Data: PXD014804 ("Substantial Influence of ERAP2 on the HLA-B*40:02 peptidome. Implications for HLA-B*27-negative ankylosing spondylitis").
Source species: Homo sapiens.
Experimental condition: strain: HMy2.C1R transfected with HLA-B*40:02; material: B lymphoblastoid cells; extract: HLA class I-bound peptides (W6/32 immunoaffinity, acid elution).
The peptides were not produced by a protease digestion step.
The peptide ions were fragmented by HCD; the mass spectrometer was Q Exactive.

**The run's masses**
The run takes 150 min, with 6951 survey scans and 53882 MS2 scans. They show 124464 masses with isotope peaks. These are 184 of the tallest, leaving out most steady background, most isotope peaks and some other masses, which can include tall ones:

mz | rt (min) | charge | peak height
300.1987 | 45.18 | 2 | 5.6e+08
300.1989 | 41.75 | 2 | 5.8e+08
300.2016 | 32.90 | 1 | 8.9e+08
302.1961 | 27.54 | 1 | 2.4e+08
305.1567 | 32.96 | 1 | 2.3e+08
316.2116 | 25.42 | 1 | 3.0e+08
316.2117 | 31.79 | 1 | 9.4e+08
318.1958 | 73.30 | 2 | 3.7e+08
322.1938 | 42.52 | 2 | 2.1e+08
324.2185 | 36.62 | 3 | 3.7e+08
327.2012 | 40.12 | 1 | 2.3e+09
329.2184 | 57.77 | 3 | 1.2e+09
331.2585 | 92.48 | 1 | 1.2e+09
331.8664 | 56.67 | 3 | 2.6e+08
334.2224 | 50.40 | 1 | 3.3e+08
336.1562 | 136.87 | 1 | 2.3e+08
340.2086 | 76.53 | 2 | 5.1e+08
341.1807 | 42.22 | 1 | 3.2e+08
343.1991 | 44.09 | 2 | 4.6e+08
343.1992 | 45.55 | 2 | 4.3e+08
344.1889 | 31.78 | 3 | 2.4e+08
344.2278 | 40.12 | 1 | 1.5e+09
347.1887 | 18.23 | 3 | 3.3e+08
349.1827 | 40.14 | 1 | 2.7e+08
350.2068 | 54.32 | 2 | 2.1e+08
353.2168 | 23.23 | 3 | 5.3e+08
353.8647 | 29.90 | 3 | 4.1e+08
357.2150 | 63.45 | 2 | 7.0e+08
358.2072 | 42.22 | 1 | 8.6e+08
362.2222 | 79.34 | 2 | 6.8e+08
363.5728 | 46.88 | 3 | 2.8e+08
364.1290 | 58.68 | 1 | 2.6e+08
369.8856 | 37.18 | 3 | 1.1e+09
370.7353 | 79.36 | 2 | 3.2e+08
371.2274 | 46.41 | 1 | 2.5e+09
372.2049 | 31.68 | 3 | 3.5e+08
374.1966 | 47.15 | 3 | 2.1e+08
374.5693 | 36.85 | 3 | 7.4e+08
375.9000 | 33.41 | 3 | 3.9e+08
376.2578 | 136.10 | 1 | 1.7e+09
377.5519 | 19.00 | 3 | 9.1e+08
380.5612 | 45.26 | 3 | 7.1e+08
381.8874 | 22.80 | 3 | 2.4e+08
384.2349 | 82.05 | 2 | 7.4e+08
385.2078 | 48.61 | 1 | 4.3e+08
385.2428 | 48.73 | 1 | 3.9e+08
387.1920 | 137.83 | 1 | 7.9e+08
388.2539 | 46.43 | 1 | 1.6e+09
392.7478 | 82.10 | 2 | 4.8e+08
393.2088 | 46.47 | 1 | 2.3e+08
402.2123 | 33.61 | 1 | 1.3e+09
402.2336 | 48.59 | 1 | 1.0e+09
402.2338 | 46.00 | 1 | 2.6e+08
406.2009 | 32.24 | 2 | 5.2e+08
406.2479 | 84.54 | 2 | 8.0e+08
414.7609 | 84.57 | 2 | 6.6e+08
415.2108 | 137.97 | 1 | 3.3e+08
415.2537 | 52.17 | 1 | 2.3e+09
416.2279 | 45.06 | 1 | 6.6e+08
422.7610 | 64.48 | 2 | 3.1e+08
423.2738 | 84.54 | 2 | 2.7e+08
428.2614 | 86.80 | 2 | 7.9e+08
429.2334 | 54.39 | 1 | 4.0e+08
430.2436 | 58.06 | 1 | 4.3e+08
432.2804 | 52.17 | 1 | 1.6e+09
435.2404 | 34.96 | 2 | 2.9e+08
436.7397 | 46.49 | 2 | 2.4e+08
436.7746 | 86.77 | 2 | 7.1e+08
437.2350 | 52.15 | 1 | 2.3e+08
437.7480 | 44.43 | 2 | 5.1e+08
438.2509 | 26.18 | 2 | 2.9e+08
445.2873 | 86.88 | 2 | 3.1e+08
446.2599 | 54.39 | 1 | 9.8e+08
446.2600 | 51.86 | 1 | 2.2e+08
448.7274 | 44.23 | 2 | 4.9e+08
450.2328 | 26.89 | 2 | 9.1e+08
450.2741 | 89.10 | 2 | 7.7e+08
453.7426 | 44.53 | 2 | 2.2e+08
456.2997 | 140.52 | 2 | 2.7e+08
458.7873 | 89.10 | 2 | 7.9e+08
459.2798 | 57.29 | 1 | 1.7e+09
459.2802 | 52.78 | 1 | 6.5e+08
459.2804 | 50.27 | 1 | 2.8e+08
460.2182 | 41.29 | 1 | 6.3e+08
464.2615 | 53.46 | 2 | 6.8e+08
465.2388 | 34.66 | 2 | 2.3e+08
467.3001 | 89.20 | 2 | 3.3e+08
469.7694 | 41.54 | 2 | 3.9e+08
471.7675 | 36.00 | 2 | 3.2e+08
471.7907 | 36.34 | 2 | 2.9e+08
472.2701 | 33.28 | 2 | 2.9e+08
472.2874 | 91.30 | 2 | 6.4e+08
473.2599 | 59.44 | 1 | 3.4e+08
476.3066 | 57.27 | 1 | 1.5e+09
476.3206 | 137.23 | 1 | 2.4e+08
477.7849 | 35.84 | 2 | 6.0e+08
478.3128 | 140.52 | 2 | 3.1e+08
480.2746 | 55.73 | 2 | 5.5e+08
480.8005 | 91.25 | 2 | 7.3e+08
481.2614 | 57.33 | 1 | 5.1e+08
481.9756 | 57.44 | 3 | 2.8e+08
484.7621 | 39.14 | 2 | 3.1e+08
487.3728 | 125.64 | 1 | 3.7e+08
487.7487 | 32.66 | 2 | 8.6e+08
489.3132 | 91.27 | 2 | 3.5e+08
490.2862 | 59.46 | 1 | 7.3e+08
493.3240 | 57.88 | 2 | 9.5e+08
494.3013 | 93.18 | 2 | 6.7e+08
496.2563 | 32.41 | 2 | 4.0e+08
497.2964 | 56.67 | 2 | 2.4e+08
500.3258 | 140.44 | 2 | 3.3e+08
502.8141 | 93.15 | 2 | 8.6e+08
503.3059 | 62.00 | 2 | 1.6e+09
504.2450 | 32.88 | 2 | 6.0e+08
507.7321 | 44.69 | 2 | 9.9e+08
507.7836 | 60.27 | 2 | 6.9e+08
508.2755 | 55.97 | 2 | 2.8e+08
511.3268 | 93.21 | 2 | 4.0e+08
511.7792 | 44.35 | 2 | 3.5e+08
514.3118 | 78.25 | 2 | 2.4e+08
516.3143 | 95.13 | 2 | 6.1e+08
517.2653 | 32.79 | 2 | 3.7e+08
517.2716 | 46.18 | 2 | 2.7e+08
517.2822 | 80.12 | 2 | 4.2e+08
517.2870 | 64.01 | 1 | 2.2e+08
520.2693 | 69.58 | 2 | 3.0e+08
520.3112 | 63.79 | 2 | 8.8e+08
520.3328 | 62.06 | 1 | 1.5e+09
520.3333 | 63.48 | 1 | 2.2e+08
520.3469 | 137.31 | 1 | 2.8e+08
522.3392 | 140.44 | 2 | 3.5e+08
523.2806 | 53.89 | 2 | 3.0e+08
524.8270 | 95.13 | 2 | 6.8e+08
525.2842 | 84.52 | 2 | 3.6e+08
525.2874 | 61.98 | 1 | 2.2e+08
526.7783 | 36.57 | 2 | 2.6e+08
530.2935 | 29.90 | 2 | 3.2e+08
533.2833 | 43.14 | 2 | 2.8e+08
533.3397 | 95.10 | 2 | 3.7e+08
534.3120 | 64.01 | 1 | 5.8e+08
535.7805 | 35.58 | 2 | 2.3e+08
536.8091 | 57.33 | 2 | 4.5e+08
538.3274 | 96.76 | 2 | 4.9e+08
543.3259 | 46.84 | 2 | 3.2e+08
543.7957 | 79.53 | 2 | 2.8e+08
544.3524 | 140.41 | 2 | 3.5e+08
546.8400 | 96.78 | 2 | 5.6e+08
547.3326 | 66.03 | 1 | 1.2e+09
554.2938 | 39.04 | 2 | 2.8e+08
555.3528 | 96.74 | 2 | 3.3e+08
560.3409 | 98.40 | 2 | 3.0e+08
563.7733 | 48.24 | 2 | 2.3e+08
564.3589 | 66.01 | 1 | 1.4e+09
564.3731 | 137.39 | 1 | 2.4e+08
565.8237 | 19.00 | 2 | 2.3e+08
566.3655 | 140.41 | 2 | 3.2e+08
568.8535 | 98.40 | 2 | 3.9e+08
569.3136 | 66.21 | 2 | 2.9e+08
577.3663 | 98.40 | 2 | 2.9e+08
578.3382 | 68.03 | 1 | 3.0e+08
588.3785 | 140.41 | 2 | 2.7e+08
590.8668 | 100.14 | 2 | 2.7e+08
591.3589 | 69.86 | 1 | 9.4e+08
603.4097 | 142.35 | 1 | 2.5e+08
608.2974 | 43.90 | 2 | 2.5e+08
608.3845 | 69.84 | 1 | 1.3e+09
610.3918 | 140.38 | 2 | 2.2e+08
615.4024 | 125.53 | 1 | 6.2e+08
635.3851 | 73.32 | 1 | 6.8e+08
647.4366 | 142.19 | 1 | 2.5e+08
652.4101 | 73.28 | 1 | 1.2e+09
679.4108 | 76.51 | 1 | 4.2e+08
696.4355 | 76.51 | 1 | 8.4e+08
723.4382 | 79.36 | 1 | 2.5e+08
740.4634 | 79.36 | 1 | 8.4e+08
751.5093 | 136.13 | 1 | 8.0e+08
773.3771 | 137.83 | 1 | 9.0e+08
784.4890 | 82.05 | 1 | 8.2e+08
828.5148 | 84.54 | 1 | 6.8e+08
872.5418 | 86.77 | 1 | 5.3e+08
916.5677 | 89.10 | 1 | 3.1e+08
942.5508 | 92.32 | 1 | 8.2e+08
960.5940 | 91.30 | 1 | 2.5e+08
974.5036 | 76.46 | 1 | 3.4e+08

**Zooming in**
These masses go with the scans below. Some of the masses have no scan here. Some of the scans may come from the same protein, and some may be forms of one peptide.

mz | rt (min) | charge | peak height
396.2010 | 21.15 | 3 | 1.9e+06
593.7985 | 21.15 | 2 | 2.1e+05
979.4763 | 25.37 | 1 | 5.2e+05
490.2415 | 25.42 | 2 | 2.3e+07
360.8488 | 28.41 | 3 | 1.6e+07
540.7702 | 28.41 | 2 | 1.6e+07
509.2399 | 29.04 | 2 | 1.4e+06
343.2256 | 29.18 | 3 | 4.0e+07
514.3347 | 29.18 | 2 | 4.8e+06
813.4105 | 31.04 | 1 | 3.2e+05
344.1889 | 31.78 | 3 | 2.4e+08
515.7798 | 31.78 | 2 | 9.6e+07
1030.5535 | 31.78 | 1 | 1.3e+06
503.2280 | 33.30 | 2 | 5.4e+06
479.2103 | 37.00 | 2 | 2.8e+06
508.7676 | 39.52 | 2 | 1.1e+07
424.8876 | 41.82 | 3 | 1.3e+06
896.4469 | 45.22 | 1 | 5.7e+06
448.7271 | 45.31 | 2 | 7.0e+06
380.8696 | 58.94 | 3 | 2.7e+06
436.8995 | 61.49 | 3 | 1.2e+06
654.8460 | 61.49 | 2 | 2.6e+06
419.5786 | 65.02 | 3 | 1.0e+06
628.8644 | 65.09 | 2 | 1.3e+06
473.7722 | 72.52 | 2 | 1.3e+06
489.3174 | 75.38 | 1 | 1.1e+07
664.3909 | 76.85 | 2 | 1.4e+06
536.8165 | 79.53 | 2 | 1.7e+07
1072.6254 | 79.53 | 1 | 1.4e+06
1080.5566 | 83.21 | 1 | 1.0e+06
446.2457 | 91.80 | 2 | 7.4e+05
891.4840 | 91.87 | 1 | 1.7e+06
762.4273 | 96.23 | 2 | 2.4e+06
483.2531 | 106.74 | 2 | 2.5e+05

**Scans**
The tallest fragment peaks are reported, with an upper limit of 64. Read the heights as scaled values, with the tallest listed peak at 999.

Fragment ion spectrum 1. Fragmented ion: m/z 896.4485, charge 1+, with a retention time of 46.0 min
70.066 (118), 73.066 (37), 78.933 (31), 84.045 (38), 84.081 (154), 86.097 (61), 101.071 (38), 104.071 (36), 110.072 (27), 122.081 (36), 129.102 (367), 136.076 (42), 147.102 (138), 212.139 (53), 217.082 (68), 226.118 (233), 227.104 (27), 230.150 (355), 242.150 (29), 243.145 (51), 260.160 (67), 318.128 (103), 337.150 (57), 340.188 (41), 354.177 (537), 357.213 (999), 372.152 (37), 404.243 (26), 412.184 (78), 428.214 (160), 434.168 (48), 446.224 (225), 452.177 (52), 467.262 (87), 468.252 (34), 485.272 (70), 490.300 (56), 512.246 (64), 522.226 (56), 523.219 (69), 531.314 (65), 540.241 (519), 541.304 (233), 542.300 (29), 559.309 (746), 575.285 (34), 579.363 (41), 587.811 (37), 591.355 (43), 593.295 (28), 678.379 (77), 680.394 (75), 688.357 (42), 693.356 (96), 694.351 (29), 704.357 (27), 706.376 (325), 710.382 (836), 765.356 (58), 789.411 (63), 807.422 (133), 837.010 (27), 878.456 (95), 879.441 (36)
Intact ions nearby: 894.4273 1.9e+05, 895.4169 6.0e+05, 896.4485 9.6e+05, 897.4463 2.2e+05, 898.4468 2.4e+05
Assigned peaks:
y2 260.160
y3 357.213
y4 485.272
y7 710.382
b5 412.184
b6 540.241
b8 765.356
y2-H2O 242.150
y4-H2O 467.262
y7-NH3 693.356
b6-H2O 522.226
b6-NH3 523.219
a6 512.246
int. PGA 226.118
int. QPQ 354.177
Imm-P 70.066
Imm-E-H2O 84.045
Imm-L/I 86.097
Imm-Q 101.071
Leading candidate: GEPGAQPQL, 99%
Protein: Aladin (AAAS, Q9NRG9)
Looks chimeric with: SETKIFTA (1+), giving b2 217.082, b3 318.128, b4 446.224, b5 559.309, y6 680.394, b6 706.376, b7 807.422

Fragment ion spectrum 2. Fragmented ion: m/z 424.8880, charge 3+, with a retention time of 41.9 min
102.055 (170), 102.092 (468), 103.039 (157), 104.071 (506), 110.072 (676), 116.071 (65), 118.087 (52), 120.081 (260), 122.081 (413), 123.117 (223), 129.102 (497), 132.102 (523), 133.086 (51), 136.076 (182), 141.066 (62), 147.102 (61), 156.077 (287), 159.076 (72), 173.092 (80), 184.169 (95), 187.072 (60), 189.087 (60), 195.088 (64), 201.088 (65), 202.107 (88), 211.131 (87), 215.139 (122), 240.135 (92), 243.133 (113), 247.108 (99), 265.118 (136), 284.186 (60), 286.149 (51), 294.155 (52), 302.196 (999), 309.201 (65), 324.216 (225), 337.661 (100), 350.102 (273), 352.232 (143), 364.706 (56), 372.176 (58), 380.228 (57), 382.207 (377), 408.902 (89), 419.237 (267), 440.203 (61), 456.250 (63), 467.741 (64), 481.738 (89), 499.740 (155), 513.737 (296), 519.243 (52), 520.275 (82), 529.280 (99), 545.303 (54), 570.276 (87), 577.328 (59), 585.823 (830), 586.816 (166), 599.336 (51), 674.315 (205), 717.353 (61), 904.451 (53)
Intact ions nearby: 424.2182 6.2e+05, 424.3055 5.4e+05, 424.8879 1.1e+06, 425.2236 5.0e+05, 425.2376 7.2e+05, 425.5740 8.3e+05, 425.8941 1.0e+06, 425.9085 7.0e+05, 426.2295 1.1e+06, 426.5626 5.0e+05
Assigned peaks:
y1 156.077
y3 440.203
y5 674.315
y5++ 337.661
b5 599.336
b2-H2O 240.135
Imm-E 102.055
Imm-H 110.072
Imm-F 120.081
Leading candidate: KELEVPHFHH, 90%
Protein: Programmed cell death protein 4 (PDCD4, Q53EL6)

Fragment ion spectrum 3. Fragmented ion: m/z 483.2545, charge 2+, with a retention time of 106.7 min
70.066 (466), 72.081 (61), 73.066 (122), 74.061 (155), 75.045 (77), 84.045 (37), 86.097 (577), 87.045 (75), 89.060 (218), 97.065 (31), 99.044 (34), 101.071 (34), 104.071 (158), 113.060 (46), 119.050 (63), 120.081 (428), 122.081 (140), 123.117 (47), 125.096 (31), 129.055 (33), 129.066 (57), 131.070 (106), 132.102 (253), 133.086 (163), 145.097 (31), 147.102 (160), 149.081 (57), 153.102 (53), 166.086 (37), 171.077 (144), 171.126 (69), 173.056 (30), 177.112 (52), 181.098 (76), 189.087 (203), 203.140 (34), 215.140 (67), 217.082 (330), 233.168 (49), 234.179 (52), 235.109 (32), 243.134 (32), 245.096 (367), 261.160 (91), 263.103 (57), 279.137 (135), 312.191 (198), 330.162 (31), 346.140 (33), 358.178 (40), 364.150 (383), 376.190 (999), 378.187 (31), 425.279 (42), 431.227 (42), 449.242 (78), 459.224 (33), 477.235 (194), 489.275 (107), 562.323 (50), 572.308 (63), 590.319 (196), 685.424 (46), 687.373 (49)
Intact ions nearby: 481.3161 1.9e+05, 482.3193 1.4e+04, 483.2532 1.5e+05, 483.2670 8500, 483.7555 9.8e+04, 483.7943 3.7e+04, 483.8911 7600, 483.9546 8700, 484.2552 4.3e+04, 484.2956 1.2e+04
Assigned peaks:
y1 132.102
y2 279.137
y3 376.190
y4 489.275
b2 217.082
b3 364.150
b4 477.235
b5 590.319
b6 687.373
y2-CH4SO 215.140
y3-CH4SO 312.191
y3-H2O 358.178
y4-CH4SO 425.279
y6-CH4SO 685.424
b3-H2O 346.140
b4-H2O 459.224
b5-H2O 572.308
a1 74.061
a2 189.087
a4 449.242
a5 562.323
int. DF-CO 235.109
int. PM(+15.99) 245.096
int. FL 261.160
int. DF 263.103
Imm-P 70.066
Imm-L/I 86.097
Imm-F 120.081
Leading candidate: TDFLIPM(+15.99)L, 60% or TDFLLPM(+15.99)L, 35%
These differ only by I and L, which have the same mass.
Protein: SRSF protein kinase 2 (SRPK2, P78362) (or a close relative)

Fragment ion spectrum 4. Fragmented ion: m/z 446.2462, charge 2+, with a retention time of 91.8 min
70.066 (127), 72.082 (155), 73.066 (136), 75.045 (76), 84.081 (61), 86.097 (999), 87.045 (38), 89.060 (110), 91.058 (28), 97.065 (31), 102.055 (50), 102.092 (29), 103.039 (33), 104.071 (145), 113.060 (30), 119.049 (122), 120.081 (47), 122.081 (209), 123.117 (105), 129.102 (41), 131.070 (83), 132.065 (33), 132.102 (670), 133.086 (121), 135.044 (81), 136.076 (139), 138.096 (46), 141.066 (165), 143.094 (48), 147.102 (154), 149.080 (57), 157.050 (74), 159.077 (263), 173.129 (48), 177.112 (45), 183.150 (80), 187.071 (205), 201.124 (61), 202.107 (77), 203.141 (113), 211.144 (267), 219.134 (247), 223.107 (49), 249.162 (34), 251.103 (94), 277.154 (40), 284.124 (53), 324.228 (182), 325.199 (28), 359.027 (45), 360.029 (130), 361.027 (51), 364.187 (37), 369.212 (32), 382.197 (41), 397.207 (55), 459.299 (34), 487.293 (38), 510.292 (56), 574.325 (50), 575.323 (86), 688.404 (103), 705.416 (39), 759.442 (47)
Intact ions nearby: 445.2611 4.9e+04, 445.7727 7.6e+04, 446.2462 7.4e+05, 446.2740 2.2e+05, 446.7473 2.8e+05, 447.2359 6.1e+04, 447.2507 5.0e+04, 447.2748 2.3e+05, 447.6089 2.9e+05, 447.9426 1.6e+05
Assigned peaks:
y1 132.102
y2 219.134
y3 382.197
y6 705.416
b2 187.071
b3 284.124
b4 397.207
b5 510.292
y2-H2O 201.124
y3-H2O 364.187
a2 159.077
a4 369.212
int. PL-CO 183.150
int. PL 211.144
int. YS-CO 223.107
int. IY-CO 249.162
int. YS 251.103
int. IY 277.154
int. PLI 324.228
int. PLIY 487.293
int. PLIYS 574.325
Imm-P 70.066
Imm-L/I 86.097
Imm-E 102.055
Imm-Y 136.076
Leading candidate: GEPLIYSL, 99%
Protein: Aladin (AAAS, Q9NRG9)

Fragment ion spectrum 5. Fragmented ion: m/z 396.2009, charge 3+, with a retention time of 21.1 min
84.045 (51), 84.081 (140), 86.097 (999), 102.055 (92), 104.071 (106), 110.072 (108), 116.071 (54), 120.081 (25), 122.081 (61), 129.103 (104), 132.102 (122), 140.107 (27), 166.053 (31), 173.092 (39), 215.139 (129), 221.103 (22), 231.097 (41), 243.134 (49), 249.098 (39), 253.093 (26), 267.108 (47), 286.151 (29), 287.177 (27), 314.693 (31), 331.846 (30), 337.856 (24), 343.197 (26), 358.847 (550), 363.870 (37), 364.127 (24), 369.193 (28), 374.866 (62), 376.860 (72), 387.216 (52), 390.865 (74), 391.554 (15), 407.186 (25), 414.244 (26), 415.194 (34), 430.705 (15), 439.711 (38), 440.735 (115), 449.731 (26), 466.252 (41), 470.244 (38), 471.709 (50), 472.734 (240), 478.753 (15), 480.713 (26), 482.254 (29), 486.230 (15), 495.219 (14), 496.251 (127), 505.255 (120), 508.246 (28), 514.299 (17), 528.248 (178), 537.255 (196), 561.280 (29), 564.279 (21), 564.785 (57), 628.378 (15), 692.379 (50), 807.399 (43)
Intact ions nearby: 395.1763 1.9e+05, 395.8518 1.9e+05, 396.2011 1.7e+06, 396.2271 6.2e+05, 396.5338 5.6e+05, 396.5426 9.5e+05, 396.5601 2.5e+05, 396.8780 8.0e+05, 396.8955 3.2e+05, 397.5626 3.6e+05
Assigned peaks:
y1 132.102
y4 564.279
y5 692.379
y6 807.399
y7++ 472.734
y8++ 537.255
b2 243.134
b4 495.219
b8++ 528.248
y5-CH4SO 628.378
y7-CH4SO++ 440.735
y8-CH4SO++ 505.255
a2 215.139
precursor-CH4SO+++ 374.866
int. EH-H2O 249.098
int. HD 253.093
int. EH 267.108
int. RE 286.151
int. KRE 414.244
int. KREM(+15.99) 561.280
Imm-E-H2O 84.045
Imm-K-NH3 84.081
Imm-L/I 86.097
Imm-E 102.055
Imm-H 110.072
Leading candidate: IEHDKREM(+15.99)I, 99%
Protein: Rap1 GTPase-GDP dissociation stimulator 1 (RAP1GDS1, P52306)

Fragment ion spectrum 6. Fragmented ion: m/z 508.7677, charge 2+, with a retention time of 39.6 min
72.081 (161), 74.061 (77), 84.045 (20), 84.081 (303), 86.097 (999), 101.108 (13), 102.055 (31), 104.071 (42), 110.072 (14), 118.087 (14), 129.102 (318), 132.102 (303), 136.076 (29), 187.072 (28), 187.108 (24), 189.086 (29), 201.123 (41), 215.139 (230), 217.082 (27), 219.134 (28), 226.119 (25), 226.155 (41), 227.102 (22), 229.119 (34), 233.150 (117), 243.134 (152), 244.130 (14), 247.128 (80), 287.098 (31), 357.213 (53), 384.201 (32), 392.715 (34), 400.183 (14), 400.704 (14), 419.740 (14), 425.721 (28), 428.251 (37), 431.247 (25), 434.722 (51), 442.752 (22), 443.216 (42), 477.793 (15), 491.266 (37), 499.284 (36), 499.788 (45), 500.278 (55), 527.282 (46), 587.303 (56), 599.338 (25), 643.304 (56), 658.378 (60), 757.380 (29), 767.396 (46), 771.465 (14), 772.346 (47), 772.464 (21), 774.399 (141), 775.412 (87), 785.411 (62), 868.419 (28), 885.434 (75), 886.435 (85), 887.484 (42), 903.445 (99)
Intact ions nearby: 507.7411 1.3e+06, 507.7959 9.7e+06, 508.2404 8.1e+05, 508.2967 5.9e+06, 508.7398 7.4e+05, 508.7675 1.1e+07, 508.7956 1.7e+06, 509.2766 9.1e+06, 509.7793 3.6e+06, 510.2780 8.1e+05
Assigned peaks:
y1 132.102
y2 247.128
y7 774.399
y8 903.445
b2 243.134
b4 500.278
b5 599.338
b8 885.434
b8++ 443.216
y2-H2O 229.119
y4-H2O 400.183
y7-NH3 757.380
b8-NH3 868.419
a2 215.139
int. GND 287.098
int. KEV 357.213
Imm-V 72.081
Imm-E-H2O 84.045
Imm-K-NH3 84.081
Imm-L/I 86.097
Imm-K 101.108
Imm-E 102.055
Leading candidate: IEKEVGNDL, 99%
Protein: RAD50-interacting protein 1 (RINT1, Q6NUQ1)

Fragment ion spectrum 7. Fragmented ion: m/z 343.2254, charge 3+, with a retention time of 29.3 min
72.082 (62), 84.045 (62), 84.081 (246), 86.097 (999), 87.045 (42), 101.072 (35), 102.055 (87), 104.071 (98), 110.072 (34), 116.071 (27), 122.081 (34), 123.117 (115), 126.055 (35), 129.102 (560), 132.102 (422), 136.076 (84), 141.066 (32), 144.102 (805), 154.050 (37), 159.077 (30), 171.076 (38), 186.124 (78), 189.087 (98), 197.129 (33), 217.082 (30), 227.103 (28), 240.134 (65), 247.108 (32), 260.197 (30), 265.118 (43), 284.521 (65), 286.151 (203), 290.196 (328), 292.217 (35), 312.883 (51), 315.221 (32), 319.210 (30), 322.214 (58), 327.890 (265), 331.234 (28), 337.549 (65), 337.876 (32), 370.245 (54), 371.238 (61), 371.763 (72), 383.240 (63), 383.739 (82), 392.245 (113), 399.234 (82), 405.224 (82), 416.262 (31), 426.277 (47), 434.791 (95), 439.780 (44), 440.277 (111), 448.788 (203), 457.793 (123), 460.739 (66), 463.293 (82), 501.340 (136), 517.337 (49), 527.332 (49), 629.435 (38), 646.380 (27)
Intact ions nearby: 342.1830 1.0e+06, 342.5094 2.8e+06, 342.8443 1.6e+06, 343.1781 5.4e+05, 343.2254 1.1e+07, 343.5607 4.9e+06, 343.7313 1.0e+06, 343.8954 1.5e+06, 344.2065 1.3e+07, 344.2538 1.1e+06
Assigned peaks:
y1 132.102
y4 501.340
y5 629.435
y5++ 315.221
y6++ 371.763
b2 286.151
b3 399.234
b4 527.332
b6++ 392.245
b7++ 448.788
b5-H2O++ 319.210
b6-H2O++ 383.240
b7-H2O++ 439.780
b7-NH3++ 440.277
a3 371.238
precursor-NH3+++ 337.549
int. KQL 370.245
Imm-E-H2O 84.045
Imm-K-NH3 84.081
Imm-L/I 86.097
Imm-Q 101.072
Imm-E 102.055
Leading candidate: REIKKQLL, 99%
Protein: Cell division cycle protein 23 homolog (CDC23, Q9UJX2)

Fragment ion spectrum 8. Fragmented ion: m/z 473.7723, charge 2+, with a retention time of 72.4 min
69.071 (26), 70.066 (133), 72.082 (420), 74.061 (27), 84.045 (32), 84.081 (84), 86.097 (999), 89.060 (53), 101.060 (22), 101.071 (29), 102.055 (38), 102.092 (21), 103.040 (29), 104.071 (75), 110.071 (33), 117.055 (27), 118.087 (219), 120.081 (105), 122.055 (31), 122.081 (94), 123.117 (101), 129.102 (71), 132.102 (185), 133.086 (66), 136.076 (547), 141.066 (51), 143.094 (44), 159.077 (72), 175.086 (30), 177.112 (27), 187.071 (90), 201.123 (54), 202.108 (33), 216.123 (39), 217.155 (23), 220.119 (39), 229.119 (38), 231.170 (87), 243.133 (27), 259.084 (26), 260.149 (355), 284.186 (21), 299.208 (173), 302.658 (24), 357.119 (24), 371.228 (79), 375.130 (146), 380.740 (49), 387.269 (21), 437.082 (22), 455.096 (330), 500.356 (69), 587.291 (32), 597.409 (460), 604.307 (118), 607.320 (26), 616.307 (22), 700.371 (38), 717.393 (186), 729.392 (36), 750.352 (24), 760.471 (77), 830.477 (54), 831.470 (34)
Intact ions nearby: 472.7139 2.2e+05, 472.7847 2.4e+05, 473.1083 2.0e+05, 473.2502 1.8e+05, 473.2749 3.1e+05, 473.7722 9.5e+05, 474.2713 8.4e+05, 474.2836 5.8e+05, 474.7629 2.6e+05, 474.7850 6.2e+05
Assigned peaks:
y1 132.102
y2 231.170
y3 387.269
y4 500.356
y5 597.409
y5++ 299.208
y6 760.471
y6++ 380.740
b2 187.071
a2 159.077
Imm-P 70.066
Imm-V 72.082
Imm-L/I 86.097
Imm-Y 136.076
Leading candidate: ADYPLRVL, 99%
Protein: Density-regulated protein (DENR, O43583)

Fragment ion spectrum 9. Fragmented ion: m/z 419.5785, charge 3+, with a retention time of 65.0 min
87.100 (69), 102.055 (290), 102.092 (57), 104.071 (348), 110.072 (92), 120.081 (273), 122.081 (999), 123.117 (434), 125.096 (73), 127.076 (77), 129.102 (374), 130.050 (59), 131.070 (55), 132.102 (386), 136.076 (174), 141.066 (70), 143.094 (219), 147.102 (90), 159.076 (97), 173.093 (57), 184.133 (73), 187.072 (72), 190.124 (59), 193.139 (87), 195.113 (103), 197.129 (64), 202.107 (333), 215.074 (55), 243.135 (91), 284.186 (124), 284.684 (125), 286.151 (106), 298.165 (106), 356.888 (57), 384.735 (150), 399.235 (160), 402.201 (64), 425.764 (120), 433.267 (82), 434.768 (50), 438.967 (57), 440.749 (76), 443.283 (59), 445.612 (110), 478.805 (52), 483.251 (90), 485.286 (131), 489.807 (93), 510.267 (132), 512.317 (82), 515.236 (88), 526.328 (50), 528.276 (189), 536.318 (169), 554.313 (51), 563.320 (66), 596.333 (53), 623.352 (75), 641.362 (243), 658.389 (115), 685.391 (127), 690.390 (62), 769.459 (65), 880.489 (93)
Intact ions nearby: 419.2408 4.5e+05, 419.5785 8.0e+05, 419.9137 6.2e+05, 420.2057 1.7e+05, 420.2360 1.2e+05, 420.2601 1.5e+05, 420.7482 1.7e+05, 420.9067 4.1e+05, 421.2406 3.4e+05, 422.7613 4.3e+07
Assigned peaks:
y1 132.102
b2 286.151
b3 399.235
b4 528.276
b5 641.362
b6 769.459
b7++ 434.768
b9++ 563.320
y2-H2O 243.135
b4-H2O 510.267
b5-H2O 623.352
b7-H2O++ 425.764
b9-H2O++ 554.313
Imm-E 102.055
Leading candidate: RELELKVQEL, 99%
Protein: Macoilin (MACO1, Q8N5G2)

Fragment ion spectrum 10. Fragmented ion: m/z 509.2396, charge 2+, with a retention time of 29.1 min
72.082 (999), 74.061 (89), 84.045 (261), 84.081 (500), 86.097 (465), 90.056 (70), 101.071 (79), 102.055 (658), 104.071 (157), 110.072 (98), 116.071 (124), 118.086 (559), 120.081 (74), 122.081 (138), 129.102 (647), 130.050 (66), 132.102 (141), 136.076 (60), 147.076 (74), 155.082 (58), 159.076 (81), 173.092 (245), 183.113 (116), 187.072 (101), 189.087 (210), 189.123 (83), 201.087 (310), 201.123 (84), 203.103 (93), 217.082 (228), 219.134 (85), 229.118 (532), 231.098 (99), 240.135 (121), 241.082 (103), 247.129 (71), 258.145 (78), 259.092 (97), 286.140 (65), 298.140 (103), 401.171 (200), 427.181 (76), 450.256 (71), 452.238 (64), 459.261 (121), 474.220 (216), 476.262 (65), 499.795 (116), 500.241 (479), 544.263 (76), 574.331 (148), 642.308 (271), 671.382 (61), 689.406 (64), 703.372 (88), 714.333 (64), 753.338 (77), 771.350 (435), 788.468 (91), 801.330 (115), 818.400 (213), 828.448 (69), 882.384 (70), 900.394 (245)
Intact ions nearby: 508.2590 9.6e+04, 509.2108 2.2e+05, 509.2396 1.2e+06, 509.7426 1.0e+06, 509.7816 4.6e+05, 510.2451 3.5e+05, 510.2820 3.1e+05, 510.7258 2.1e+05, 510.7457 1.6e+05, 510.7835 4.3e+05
Assigned peaks:
y1 118.086
y2 247.129
y5 544.263
b2 258.145
b4 474.220
b5++ 286.140
b6 642.308
b7 771.350
b8 900.394
y2-H2O 229.118
b2-H2O 240.135
b7-H2O 753.338
b8-H2O 882.384
int. EPA 298.140
int. EPAE 427.181
Imm-V 72.082
Imm-E-H2O 84.045
Imm-K-NH3 84.081
Imm-E 102.055
Leading candidate: KESEPAEEV, 95%
Protein: DNA polymerase alpha catalytic subunit (POLA1, P09884)

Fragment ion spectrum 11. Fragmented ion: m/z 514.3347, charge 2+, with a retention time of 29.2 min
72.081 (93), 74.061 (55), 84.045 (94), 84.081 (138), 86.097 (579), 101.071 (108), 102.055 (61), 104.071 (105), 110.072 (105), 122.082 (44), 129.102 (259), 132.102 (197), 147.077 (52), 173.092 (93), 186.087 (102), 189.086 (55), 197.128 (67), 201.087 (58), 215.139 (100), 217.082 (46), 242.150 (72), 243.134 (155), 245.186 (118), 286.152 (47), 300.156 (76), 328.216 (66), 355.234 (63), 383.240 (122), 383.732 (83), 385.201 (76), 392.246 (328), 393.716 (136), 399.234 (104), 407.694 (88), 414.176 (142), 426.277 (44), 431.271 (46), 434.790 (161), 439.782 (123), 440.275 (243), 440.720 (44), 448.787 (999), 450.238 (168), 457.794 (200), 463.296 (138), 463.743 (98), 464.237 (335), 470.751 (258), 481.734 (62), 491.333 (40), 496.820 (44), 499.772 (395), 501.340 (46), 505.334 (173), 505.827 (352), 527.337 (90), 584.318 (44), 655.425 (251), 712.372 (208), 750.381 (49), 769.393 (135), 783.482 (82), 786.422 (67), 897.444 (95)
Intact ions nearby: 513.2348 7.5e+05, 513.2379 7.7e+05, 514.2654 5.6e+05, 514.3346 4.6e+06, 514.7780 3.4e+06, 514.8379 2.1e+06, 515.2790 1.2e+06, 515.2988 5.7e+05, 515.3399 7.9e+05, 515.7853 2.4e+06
The same neutral mass as scan 7, at another charge and at about the same time. Recurring here: scan 7's b2, b3, b4, b6++, b7++, y1 and y4.
Assigned peaks:
y1 132.102
y2 245.186
y4 501.340
b2 286.152
b3 399.234
b4 527.337
b5 655.425
b5++ 328.216
b6 783.482
b6++ 392.246
b7++ 448.787
y3-H2O 355.234
b6-H2O++ 383.240
b6-NH3++ 383.732
b7-H2O++ 439.782
b7-NH3++ 440.275
precursor-H2O++ 505.334
precursor-NH3++ 505.827
int. QL 242.150
Imm-E-H2O 84.045
Imm-K-NH3 84.081
Imm-L/I 86.097
Imm-Q 101.071
Imm-E 102.055
Leading candidate: REIKKQLL, 90% or KREIKQLL, 10%
Another sequence also explains some of the peaks.
Protein: Cell division cycle protein 23 homolog (CDC23, Q9UJX2)
Looks chimeric with: LERQGQGQL (2+), giving b2 243.134, b5 584.318, b6 712.372, b7 769.393, y7 786.422

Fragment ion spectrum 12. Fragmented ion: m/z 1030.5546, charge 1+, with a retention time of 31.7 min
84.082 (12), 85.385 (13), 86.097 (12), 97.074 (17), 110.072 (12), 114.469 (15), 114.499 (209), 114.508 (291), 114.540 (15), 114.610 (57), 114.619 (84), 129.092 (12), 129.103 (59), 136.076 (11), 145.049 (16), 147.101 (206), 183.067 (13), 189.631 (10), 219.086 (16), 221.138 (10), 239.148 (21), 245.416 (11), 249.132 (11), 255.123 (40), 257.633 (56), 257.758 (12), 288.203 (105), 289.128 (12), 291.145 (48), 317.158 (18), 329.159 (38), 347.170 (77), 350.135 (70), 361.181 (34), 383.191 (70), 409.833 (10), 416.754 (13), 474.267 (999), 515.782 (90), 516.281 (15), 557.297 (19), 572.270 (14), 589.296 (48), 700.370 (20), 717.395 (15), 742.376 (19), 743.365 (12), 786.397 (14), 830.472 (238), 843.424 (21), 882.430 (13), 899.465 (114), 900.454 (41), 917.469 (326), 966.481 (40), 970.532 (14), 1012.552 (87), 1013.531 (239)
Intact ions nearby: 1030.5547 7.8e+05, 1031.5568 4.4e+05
Assigned peaks:
y2 288.203
y4 474.267
y5 589.296
y6 717.395
y7 830.472
b5 557.297
b7 743.365
b8 899.465
y5-NH3 572.270
y6-NH3 700.370
b8-NH3 882.430
precursor-H2O 1012.552
precursor-NH3 1013.531
Imm-K-NH3 84.082
Imm-L/I 86.097
Leading candidate: AEIKDGERL, 99%
Protein: Coatomer subunit beta' (COPB2, P35606)

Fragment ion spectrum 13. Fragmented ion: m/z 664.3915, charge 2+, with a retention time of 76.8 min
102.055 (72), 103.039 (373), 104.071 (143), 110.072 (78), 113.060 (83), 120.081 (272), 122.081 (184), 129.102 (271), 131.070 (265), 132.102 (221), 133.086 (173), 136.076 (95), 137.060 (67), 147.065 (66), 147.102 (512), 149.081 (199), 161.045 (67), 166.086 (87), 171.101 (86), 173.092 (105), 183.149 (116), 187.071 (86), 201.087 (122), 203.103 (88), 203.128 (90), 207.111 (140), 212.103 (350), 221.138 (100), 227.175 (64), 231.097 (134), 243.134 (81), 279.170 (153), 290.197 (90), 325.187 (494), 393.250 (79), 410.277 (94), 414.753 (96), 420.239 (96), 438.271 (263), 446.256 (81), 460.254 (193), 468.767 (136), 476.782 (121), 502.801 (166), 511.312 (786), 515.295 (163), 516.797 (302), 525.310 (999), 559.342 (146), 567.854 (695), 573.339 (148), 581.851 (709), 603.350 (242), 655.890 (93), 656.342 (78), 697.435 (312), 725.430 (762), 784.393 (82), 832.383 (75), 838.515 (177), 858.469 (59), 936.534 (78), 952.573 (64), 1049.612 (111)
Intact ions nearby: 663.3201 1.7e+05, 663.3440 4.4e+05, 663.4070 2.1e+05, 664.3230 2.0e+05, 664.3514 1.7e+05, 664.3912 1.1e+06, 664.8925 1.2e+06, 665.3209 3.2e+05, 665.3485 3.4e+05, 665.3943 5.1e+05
Assigned peaks:
y1 166.086
y2 279.170
y5 603.350
b4 515.295
b6 725.430
b8 936.534
b8++ 468.767
b9 1049.612
b9++ 525.310
b10++ 581.851
b8-NH3++ 460.254
b9-NH3++ 516.797
b10-NH3++ 573.339
a6 697.435
int. IPN 325.187
int. IPNL 438.271
Imm-E 102.055
Imm-F 120.081
Leading candidate: RETKPIPNLIF, 98%
Protein: Fanconi anemia group I protein (FANCI, Q9NVI1)

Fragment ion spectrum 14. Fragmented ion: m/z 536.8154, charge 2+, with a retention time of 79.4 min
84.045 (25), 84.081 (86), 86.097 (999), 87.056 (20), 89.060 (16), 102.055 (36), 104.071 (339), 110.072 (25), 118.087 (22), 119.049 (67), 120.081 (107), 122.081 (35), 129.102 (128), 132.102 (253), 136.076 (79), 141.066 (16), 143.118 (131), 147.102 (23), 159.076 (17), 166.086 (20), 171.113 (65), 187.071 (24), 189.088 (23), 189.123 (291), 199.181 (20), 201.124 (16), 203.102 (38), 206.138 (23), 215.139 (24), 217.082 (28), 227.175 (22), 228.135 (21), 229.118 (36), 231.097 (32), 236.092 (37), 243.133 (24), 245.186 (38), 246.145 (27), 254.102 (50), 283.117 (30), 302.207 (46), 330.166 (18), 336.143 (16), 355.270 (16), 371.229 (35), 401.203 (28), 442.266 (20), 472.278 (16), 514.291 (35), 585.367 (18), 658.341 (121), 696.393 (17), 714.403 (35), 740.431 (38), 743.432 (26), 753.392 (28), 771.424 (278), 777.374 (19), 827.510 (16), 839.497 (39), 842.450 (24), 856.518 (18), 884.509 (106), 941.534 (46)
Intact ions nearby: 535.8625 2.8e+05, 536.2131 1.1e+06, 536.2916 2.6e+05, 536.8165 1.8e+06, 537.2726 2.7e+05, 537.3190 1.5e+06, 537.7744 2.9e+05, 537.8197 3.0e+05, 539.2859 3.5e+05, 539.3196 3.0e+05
Assigned peaks:
y1 132.102
y2 189.123
y3 302.207
b3 371.229
b4 442.266
b6 658.341
b7 771.424
b8 884.509
b9 941.534
y2-H2O 171.113
a7 743.432
a8 856.518
int. AS-H2O 141.066
int. AS 159.076
int. SE-CO 189.088
int. II-CO 199.181
int. EI-CO 215.139
int. SE 217.082
int. II 227.175
int. EI 243.133
int. SEI 330.166
int. EIAS 401.203
Imm-E-H2O 84.045
Imm-K-NH3 84.081
Imm-L/I 86.097
Imm-E 102.055
Leading candidate: KEIASEIIGL, 99%
Protein: Fanconi anemia group I protein (FANCI, Q9NVI1)

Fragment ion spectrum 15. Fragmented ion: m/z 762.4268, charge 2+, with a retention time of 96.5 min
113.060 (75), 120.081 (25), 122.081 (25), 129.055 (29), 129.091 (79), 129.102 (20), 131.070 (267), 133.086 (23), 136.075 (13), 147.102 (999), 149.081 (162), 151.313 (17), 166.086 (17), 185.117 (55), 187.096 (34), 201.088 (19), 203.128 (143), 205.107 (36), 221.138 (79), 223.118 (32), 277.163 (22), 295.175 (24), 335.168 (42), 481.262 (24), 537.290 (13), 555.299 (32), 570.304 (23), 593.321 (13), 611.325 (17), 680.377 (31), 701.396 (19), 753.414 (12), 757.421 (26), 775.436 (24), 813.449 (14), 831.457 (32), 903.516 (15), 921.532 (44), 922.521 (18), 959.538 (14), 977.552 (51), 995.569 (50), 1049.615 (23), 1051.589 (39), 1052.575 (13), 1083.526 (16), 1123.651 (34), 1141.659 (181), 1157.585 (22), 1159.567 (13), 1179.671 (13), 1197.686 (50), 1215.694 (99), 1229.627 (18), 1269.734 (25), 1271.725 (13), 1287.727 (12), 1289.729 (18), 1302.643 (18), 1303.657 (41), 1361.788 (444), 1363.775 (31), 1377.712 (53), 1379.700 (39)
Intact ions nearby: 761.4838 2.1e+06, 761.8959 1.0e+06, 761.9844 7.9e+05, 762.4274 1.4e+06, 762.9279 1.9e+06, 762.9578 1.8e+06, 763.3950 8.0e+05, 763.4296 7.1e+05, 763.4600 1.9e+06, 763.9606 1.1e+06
Assigned peaks: -
Leading candidate: unknown

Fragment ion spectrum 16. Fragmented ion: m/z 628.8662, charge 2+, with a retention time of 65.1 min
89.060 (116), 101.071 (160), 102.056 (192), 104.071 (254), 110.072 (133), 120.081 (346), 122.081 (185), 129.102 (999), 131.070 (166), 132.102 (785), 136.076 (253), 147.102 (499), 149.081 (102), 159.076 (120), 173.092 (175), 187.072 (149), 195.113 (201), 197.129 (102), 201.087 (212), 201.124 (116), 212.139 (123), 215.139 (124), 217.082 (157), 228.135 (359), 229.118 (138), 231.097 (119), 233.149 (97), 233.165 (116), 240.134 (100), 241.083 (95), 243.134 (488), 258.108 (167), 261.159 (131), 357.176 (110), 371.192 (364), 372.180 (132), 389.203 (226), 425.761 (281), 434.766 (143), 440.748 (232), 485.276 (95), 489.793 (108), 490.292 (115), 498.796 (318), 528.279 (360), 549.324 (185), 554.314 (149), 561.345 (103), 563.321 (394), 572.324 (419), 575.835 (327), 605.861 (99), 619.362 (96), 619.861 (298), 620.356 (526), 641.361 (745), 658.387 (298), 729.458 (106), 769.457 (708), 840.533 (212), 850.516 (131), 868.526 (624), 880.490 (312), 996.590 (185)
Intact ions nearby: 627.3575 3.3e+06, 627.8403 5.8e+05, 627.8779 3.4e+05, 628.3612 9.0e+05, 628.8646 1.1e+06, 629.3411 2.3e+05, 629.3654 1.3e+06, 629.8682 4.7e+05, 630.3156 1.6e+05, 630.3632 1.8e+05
The same neutral mass as scan 9, at another charge and at about the same time. Recurring here: scan 9's b4, b5, b6, b7++, b9++ and y1.
Assigned peaks:
y1 132.102
y3 389.203
y6 729.458
b4 528.279
b5 641.361
b6 769.457
b7 868.526
b7++ 434.766
b8 996.590
b8++ 498.796
b9++ 563.321
y2-H2O 243.134
y3-H2O 371.192
y3-NH3 372.180
b7-H2O 850.516
b7-H2O++ 425.761
b8-H2O++ 489.793
b9-H2O++ 554.314
a7 840.533
precursor-H2O++ 619.861
precursor-NH3++ 620.356
int. VQ 228.135
int. QE 258.108
int. VQE 357.176
int. KVQE 485.276
Imm-Q 101.071
Imm-E 102.056
b8-H2O++ isotope 490.292
Leading candidate: RELELKVQEL, 99%
Protein: Macoilin (MACO1, Q8N5G2)

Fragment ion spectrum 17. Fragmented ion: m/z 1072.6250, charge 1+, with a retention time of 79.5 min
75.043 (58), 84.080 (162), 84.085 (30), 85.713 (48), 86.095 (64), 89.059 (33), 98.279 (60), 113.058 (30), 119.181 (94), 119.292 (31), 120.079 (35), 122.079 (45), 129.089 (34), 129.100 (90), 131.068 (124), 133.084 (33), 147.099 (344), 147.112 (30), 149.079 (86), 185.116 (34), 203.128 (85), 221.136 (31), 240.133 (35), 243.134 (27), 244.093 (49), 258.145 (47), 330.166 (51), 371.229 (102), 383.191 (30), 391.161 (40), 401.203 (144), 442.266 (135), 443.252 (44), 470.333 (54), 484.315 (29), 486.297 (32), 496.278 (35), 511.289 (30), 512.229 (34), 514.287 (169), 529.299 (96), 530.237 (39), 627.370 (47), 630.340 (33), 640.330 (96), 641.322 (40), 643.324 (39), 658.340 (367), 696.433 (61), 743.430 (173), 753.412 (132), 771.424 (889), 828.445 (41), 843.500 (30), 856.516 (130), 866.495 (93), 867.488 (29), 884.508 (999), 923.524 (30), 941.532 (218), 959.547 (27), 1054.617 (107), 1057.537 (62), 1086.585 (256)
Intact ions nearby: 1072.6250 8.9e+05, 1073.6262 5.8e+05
The same neutral mass as scan 14, at another charge and at about the same time. The peaks in common include that scan's b3, b4, b6, b7, b8 and b9.
Assigned peaks:
b2 258.145
b3 371.229
b4 442.266
b5 529.299
b6 658.340
b7 771.424
b8 884.508
b9 941.532
b5-H2O 511.289
b6-H2O 640.330
b7-H2O 753.412
b8-H2O 866.495
b8-NH3 867.488
b9-H2O 923.524
a7 743.430
a8 856.516
precursor-H2O 1054.617
int. EI 243.134
int. SEI 330.166
int. EIAS 401.203
int. SEII 443.252
Imm-K-NH3 84.080
Imm-L/I 86.095
Leading candidate: KEIASEIIGL, 99%
Protein: Fanconi anemia group I protein (FANCI, Q9NVI1)

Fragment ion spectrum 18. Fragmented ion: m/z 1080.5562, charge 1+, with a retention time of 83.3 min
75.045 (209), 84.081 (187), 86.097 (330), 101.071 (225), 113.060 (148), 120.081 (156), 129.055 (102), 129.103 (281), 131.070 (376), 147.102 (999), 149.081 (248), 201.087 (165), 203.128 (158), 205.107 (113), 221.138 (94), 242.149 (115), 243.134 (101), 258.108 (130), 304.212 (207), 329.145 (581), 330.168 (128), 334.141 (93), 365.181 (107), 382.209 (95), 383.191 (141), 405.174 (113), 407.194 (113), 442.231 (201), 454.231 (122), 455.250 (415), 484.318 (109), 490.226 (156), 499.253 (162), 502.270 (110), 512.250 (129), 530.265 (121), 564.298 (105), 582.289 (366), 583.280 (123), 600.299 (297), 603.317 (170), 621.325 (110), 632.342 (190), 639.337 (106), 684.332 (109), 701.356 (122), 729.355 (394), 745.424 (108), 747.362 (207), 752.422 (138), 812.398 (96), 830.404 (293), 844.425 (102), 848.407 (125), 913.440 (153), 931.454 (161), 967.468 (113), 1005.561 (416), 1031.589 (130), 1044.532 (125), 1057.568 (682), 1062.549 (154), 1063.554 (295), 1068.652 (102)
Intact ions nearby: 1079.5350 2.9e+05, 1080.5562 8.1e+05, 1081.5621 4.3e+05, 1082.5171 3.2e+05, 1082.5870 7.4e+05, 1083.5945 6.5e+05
Assigned peaks:
y6 639.337
y7 752.422
b2 201.087
b3 329.145
b4 442.231
b5 499.253
b6 600.299
b7 747.362
y5-H2O 564.298
y6-H2O 621.325
b6-H2O 582.289
b7-H2O 729.355
b8-H2O 830.404
b9-H2O 931.454
precursor-H2O 1062.549
int. GTFT 407.194
Imm-L/I 86.097
Imm-Q 101.071
Imm-F 120.081
Leading candidate: AEQLGTFTTL, 99%
Protein: Serine/threonine-protein phosphatase 2A 65 kDa regulatory subunit A alpha isoform (PPP2R1A, P30153)

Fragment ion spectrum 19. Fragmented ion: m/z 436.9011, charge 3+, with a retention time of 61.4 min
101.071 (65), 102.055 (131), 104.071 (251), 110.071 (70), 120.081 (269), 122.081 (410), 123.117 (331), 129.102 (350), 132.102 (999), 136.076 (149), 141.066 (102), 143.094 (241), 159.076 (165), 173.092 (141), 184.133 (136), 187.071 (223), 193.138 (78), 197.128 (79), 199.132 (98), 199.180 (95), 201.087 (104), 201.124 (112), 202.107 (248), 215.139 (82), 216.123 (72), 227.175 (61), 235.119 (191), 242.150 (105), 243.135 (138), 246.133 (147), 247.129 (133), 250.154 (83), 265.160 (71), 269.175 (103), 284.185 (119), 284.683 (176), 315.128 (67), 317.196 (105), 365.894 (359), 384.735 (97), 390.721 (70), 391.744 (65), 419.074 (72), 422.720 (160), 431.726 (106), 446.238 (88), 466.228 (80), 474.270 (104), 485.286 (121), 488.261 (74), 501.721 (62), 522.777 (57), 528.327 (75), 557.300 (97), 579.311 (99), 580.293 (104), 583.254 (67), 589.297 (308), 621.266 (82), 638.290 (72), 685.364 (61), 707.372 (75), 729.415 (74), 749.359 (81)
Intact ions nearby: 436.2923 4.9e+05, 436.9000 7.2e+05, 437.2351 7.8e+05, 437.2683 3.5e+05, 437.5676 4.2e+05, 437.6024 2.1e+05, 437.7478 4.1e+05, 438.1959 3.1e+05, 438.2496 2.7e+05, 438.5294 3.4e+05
Assigned peaks:
y1 132.102
y2 247.129
b5 621.266
b6 749.359
b7++ 431.726
b10++ 589.297
b6-CH4SO 685.364
b7-H2O++ 422.720
b9-H2O++ 522.777
b10-H2O++ 580.293
Imm-E 102.055
Leading candidate: REM(+15.99)TSKLLSDL, 99%
Protein: Programmed cell death protein 4 (PDCD4, Q53EL6)

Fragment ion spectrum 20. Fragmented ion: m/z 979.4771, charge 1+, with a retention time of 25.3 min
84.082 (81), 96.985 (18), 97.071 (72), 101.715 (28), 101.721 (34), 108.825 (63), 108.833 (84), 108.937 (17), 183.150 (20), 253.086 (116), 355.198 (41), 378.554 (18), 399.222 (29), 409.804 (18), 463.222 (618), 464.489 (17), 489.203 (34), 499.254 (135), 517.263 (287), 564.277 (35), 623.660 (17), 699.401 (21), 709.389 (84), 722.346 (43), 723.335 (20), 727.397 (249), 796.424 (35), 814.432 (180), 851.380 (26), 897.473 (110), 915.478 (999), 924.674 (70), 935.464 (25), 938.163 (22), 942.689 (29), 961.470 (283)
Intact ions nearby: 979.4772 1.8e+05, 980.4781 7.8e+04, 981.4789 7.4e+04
Assigned peaks:
y2 253.086
y4 463.222
y5 564.277
y7 722.346
y8 851.380
b5 517.263
b7 727.397
b8 814.432
y4-CH4SO 399.222
b5-H2O 499.254
b7-H2O 709.389
b8-H2O 796.424
a7 699.401
precursor-CH4SO 915.478
precursor-H2O 961.470
Imm-K-NH3 84.082
Leading candidate: KETGTPISM(+15.99), 99%
Protein: DNA polymerase alpha catalytic subunit (POLA1, P09884)

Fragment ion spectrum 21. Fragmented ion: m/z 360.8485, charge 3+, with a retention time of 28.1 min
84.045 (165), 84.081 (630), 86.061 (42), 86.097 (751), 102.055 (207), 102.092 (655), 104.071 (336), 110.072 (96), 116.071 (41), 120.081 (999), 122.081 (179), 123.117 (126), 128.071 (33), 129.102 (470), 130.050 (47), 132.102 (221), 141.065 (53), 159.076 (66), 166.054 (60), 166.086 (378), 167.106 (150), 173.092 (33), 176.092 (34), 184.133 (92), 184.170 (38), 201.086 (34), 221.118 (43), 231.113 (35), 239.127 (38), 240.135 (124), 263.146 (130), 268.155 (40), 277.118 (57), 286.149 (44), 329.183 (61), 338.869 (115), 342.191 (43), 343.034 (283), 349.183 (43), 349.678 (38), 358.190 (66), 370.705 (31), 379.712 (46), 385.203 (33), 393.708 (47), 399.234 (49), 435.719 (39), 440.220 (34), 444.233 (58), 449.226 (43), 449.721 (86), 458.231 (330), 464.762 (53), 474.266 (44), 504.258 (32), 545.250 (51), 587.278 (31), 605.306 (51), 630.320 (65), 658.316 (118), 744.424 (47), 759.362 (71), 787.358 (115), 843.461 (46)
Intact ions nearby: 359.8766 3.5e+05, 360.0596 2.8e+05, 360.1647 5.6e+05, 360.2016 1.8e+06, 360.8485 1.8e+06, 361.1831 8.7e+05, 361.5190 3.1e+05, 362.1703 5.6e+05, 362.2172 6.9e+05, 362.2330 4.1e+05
Assigned peaks:
y1 166.086
b3 329.183
b4 458.231
b6++ 358.190
b7++ 393.708
y2-H2O 277.118
y4-H2O 504.258
y5-H2O 605.306
b2-H2O 240.135
b4-H2O 440.220
b6-H2O++ 349.183
b6-NH3++ 349.678
b7-NH3++ 385.203
b8-H2O++ 449.226
b8-NH3++ 449.721
Imm-E-H2O 84.045
Imm-K-NH3 84.081
Imm-E 102.055
Imm-F 120.081
Leading candidate: KEAETRAEF, 99%
Protein: Tropomyosin alpha-4 chain (TPM4, P67936) (or a close relative)

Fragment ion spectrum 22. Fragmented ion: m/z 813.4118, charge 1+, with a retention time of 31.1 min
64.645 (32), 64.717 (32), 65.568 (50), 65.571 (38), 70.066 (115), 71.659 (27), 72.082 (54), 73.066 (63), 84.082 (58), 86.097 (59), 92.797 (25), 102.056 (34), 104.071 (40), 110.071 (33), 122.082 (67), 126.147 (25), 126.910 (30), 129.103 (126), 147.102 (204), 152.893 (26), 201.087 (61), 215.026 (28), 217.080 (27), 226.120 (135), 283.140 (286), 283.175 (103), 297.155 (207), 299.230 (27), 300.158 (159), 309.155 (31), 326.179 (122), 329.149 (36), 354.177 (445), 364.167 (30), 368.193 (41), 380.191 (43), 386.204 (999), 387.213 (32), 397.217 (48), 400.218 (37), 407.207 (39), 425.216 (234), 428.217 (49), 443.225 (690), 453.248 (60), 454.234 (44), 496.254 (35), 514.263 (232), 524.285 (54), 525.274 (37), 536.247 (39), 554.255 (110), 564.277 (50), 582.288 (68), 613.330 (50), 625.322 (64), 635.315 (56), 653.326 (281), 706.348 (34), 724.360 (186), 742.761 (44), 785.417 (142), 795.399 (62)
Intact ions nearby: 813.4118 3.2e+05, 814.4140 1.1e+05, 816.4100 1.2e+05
Assigned peaks:
y5 386.204
y6 443.225
y7 514.263
y8 613.330
b2 201.087
b3 300.158
b5 428.217
b7 582.288
b8 653.326
b9 724.360
b7-H2O 564.277
b8-H2O 635.315
b9-H2O 706.348
a5 400.218
precursor-H2O 795.399
int. AGP 226.120
int. AGPG 283.140
int. PGAA 297.155
Imm-P 70.066
Imm-V 72.082
Imm-E 102.056
Leading candidate: AEVAGPGAAA, 99%
Protein: Ankyrin repeat and SAM domain-containing protein 6 (ANKS6, Q68DC2)

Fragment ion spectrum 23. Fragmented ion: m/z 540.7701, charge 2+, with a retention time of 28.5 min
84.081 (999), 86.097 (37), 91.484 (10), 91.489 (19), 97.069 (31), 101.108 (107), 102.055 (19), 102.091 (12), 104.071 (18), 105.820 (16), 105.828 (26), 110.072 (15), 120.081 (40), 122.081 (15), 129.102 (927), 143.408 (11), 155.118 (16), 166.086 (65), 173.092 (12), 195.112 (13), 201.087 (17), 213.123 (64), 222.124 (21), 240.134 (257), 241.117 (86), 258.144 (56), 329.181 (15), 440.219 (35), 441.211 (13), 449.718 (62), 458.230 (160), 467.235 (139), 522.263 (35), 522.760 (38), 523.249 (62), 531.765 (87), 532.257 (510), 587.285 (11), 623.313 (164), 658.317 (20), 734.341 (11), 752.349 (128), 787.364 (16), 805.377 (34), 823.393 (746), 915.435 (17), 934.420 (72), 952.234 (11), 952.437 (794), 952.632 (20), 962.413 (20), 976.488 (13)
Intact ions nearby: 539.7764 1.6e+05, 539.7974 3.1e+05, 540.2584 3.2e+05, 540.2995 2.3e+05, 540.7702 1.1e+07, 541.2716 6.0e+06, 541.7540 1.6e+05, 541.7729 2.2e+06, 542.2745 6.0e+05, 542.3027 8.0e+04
Assigned peaks:
y1 166.086
y4 522.263
y5 623.313
y6 752.349
y7 823.393
y8 952.437
b2 258.144
b3 329.181
y6-H2O 734.341
y7-H2O 805.377
y8-H2O 934.420
b2-H2O 240.134
b2-NH3 241.117
b8-NH3++ 449.718
a1 101.108
precursor-H2O++ 531.765
precursor-NH3++ 532.257
int. EA-CO 173.092
int. EA 201.087
Imm-K-NH3 84.081
Imm-E 102.055
Imm-F 120.081
Leading candidate: KEAETRAEF, 99%
Protein: Tropomyosin alpha-4 chain (TPM4, P67936) (or a close relative)

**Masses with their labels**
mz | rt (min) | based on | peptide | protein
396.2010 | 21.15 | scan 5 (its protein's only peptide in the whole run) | IEHDKREM(+15.99)I | RAP1GDS1 (rests on one peptide)
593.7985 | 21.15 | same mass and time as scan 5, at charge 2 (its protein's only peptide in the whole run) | IEHDKREM(+15.99)I | RAP1GDS1 (rests on one peptide)
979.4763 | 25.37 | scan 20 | KETGTPISM(+15.99) | POLA1
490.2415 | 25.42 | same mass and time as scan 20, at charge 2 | KETGTPISM(+15.99) | POLA1
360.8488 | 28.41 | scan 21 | KEAETRAEF | TPM4 (or a close relative)
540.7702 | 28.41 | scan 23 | KEAETRAEF | TPM4 (or a close relative)
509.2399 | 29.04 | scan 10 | KESEPAEEV | POLA1
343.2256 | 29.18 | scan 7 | REIKKQLL | CDC23
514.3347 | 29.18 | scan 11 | REIKKQLL | CDC23
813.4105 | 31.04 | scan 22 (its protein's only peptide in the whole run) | AEVAGPGAAA | ANKS6 (rests on one peptide)
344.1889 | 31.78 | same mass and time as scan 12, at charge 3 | AEIKDGERL | COPB2
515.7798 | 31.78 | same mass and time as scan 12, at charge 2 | AEIKDGERL | COPB2
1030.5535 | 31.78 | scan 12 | AEIKDGERL | COPB2
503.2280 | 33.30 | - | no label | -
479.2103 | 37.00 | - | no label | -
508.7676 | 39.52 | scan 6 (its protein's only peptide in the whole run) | IEKEVGNDL | RINT1 (rests on one peptide)
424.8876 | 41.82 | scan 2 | KELEVPHFHH | PDCD4
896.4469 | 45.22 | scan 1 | GEPGAQPQL | AAAS
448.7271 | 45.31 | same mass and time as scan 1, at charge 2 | GEPGAQPQL | AAAS
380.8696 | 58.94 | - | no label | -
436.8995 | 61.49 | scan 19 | REM(+15.99)TSKLLSDL | PDCD4
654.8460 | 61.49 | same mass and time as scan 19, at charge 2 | REM(+15.99)TSKLLSDL | PDCD4
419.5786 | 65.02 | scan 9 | RELELKVQEL | MACO1
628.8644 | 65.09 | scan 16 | RELELKVQEL | MACO1
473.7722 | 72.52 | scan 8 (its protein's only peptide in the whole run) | ADYPLRVL | DENR (rests on one peptide)
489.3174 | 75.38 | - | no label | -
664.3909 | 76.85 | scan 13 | RETKPIPNLIF | FANCI
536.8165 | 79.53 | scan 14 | KEIASEIIGL | FANCI
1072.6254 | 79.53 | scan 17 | KEIASEIIGL | FANCI
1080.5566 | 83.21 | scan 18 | AEQLGTFTTL | PPP2R1A
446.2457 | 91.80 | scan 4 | GEPLIYSL | AAAS
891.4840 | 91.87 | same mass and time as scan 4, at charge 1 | GEPLIYSL | AAAS
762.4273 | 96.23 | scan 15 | no label | -
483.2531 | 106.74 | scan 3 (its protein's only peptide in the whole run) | TDFLIPM(+15.99)L (I or L uncertain) | SRPK2 (or a close relative) (rests on one peptide)

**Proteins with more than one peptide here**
- Scans 1 and 4: 2 peptides of Aladin (AAAS, Q9NRG9). These scans cover residues 349-356 and 449-457 of its 546 residues.
- Scans 2 and 19: 2 peptides of Programmed cell death protein 4 (PDCD4, Q53EL6). These scans cover residues 216-226 and 352-361 of its 469 residues.
- Scans 10 and 20: 2 peptides of DNA polymerase alpha catalytic subunit (POLA1, P09884). These scans cover residues 275-283 and 402-410 of its 1462 residues.
- Scans 13, 14 and 17: 2 peptides of Fanconi anemia group I protein (FANCI, Q9NVI1). These scans cover residues 83-92 and 1245-1255 of its 1328 residues.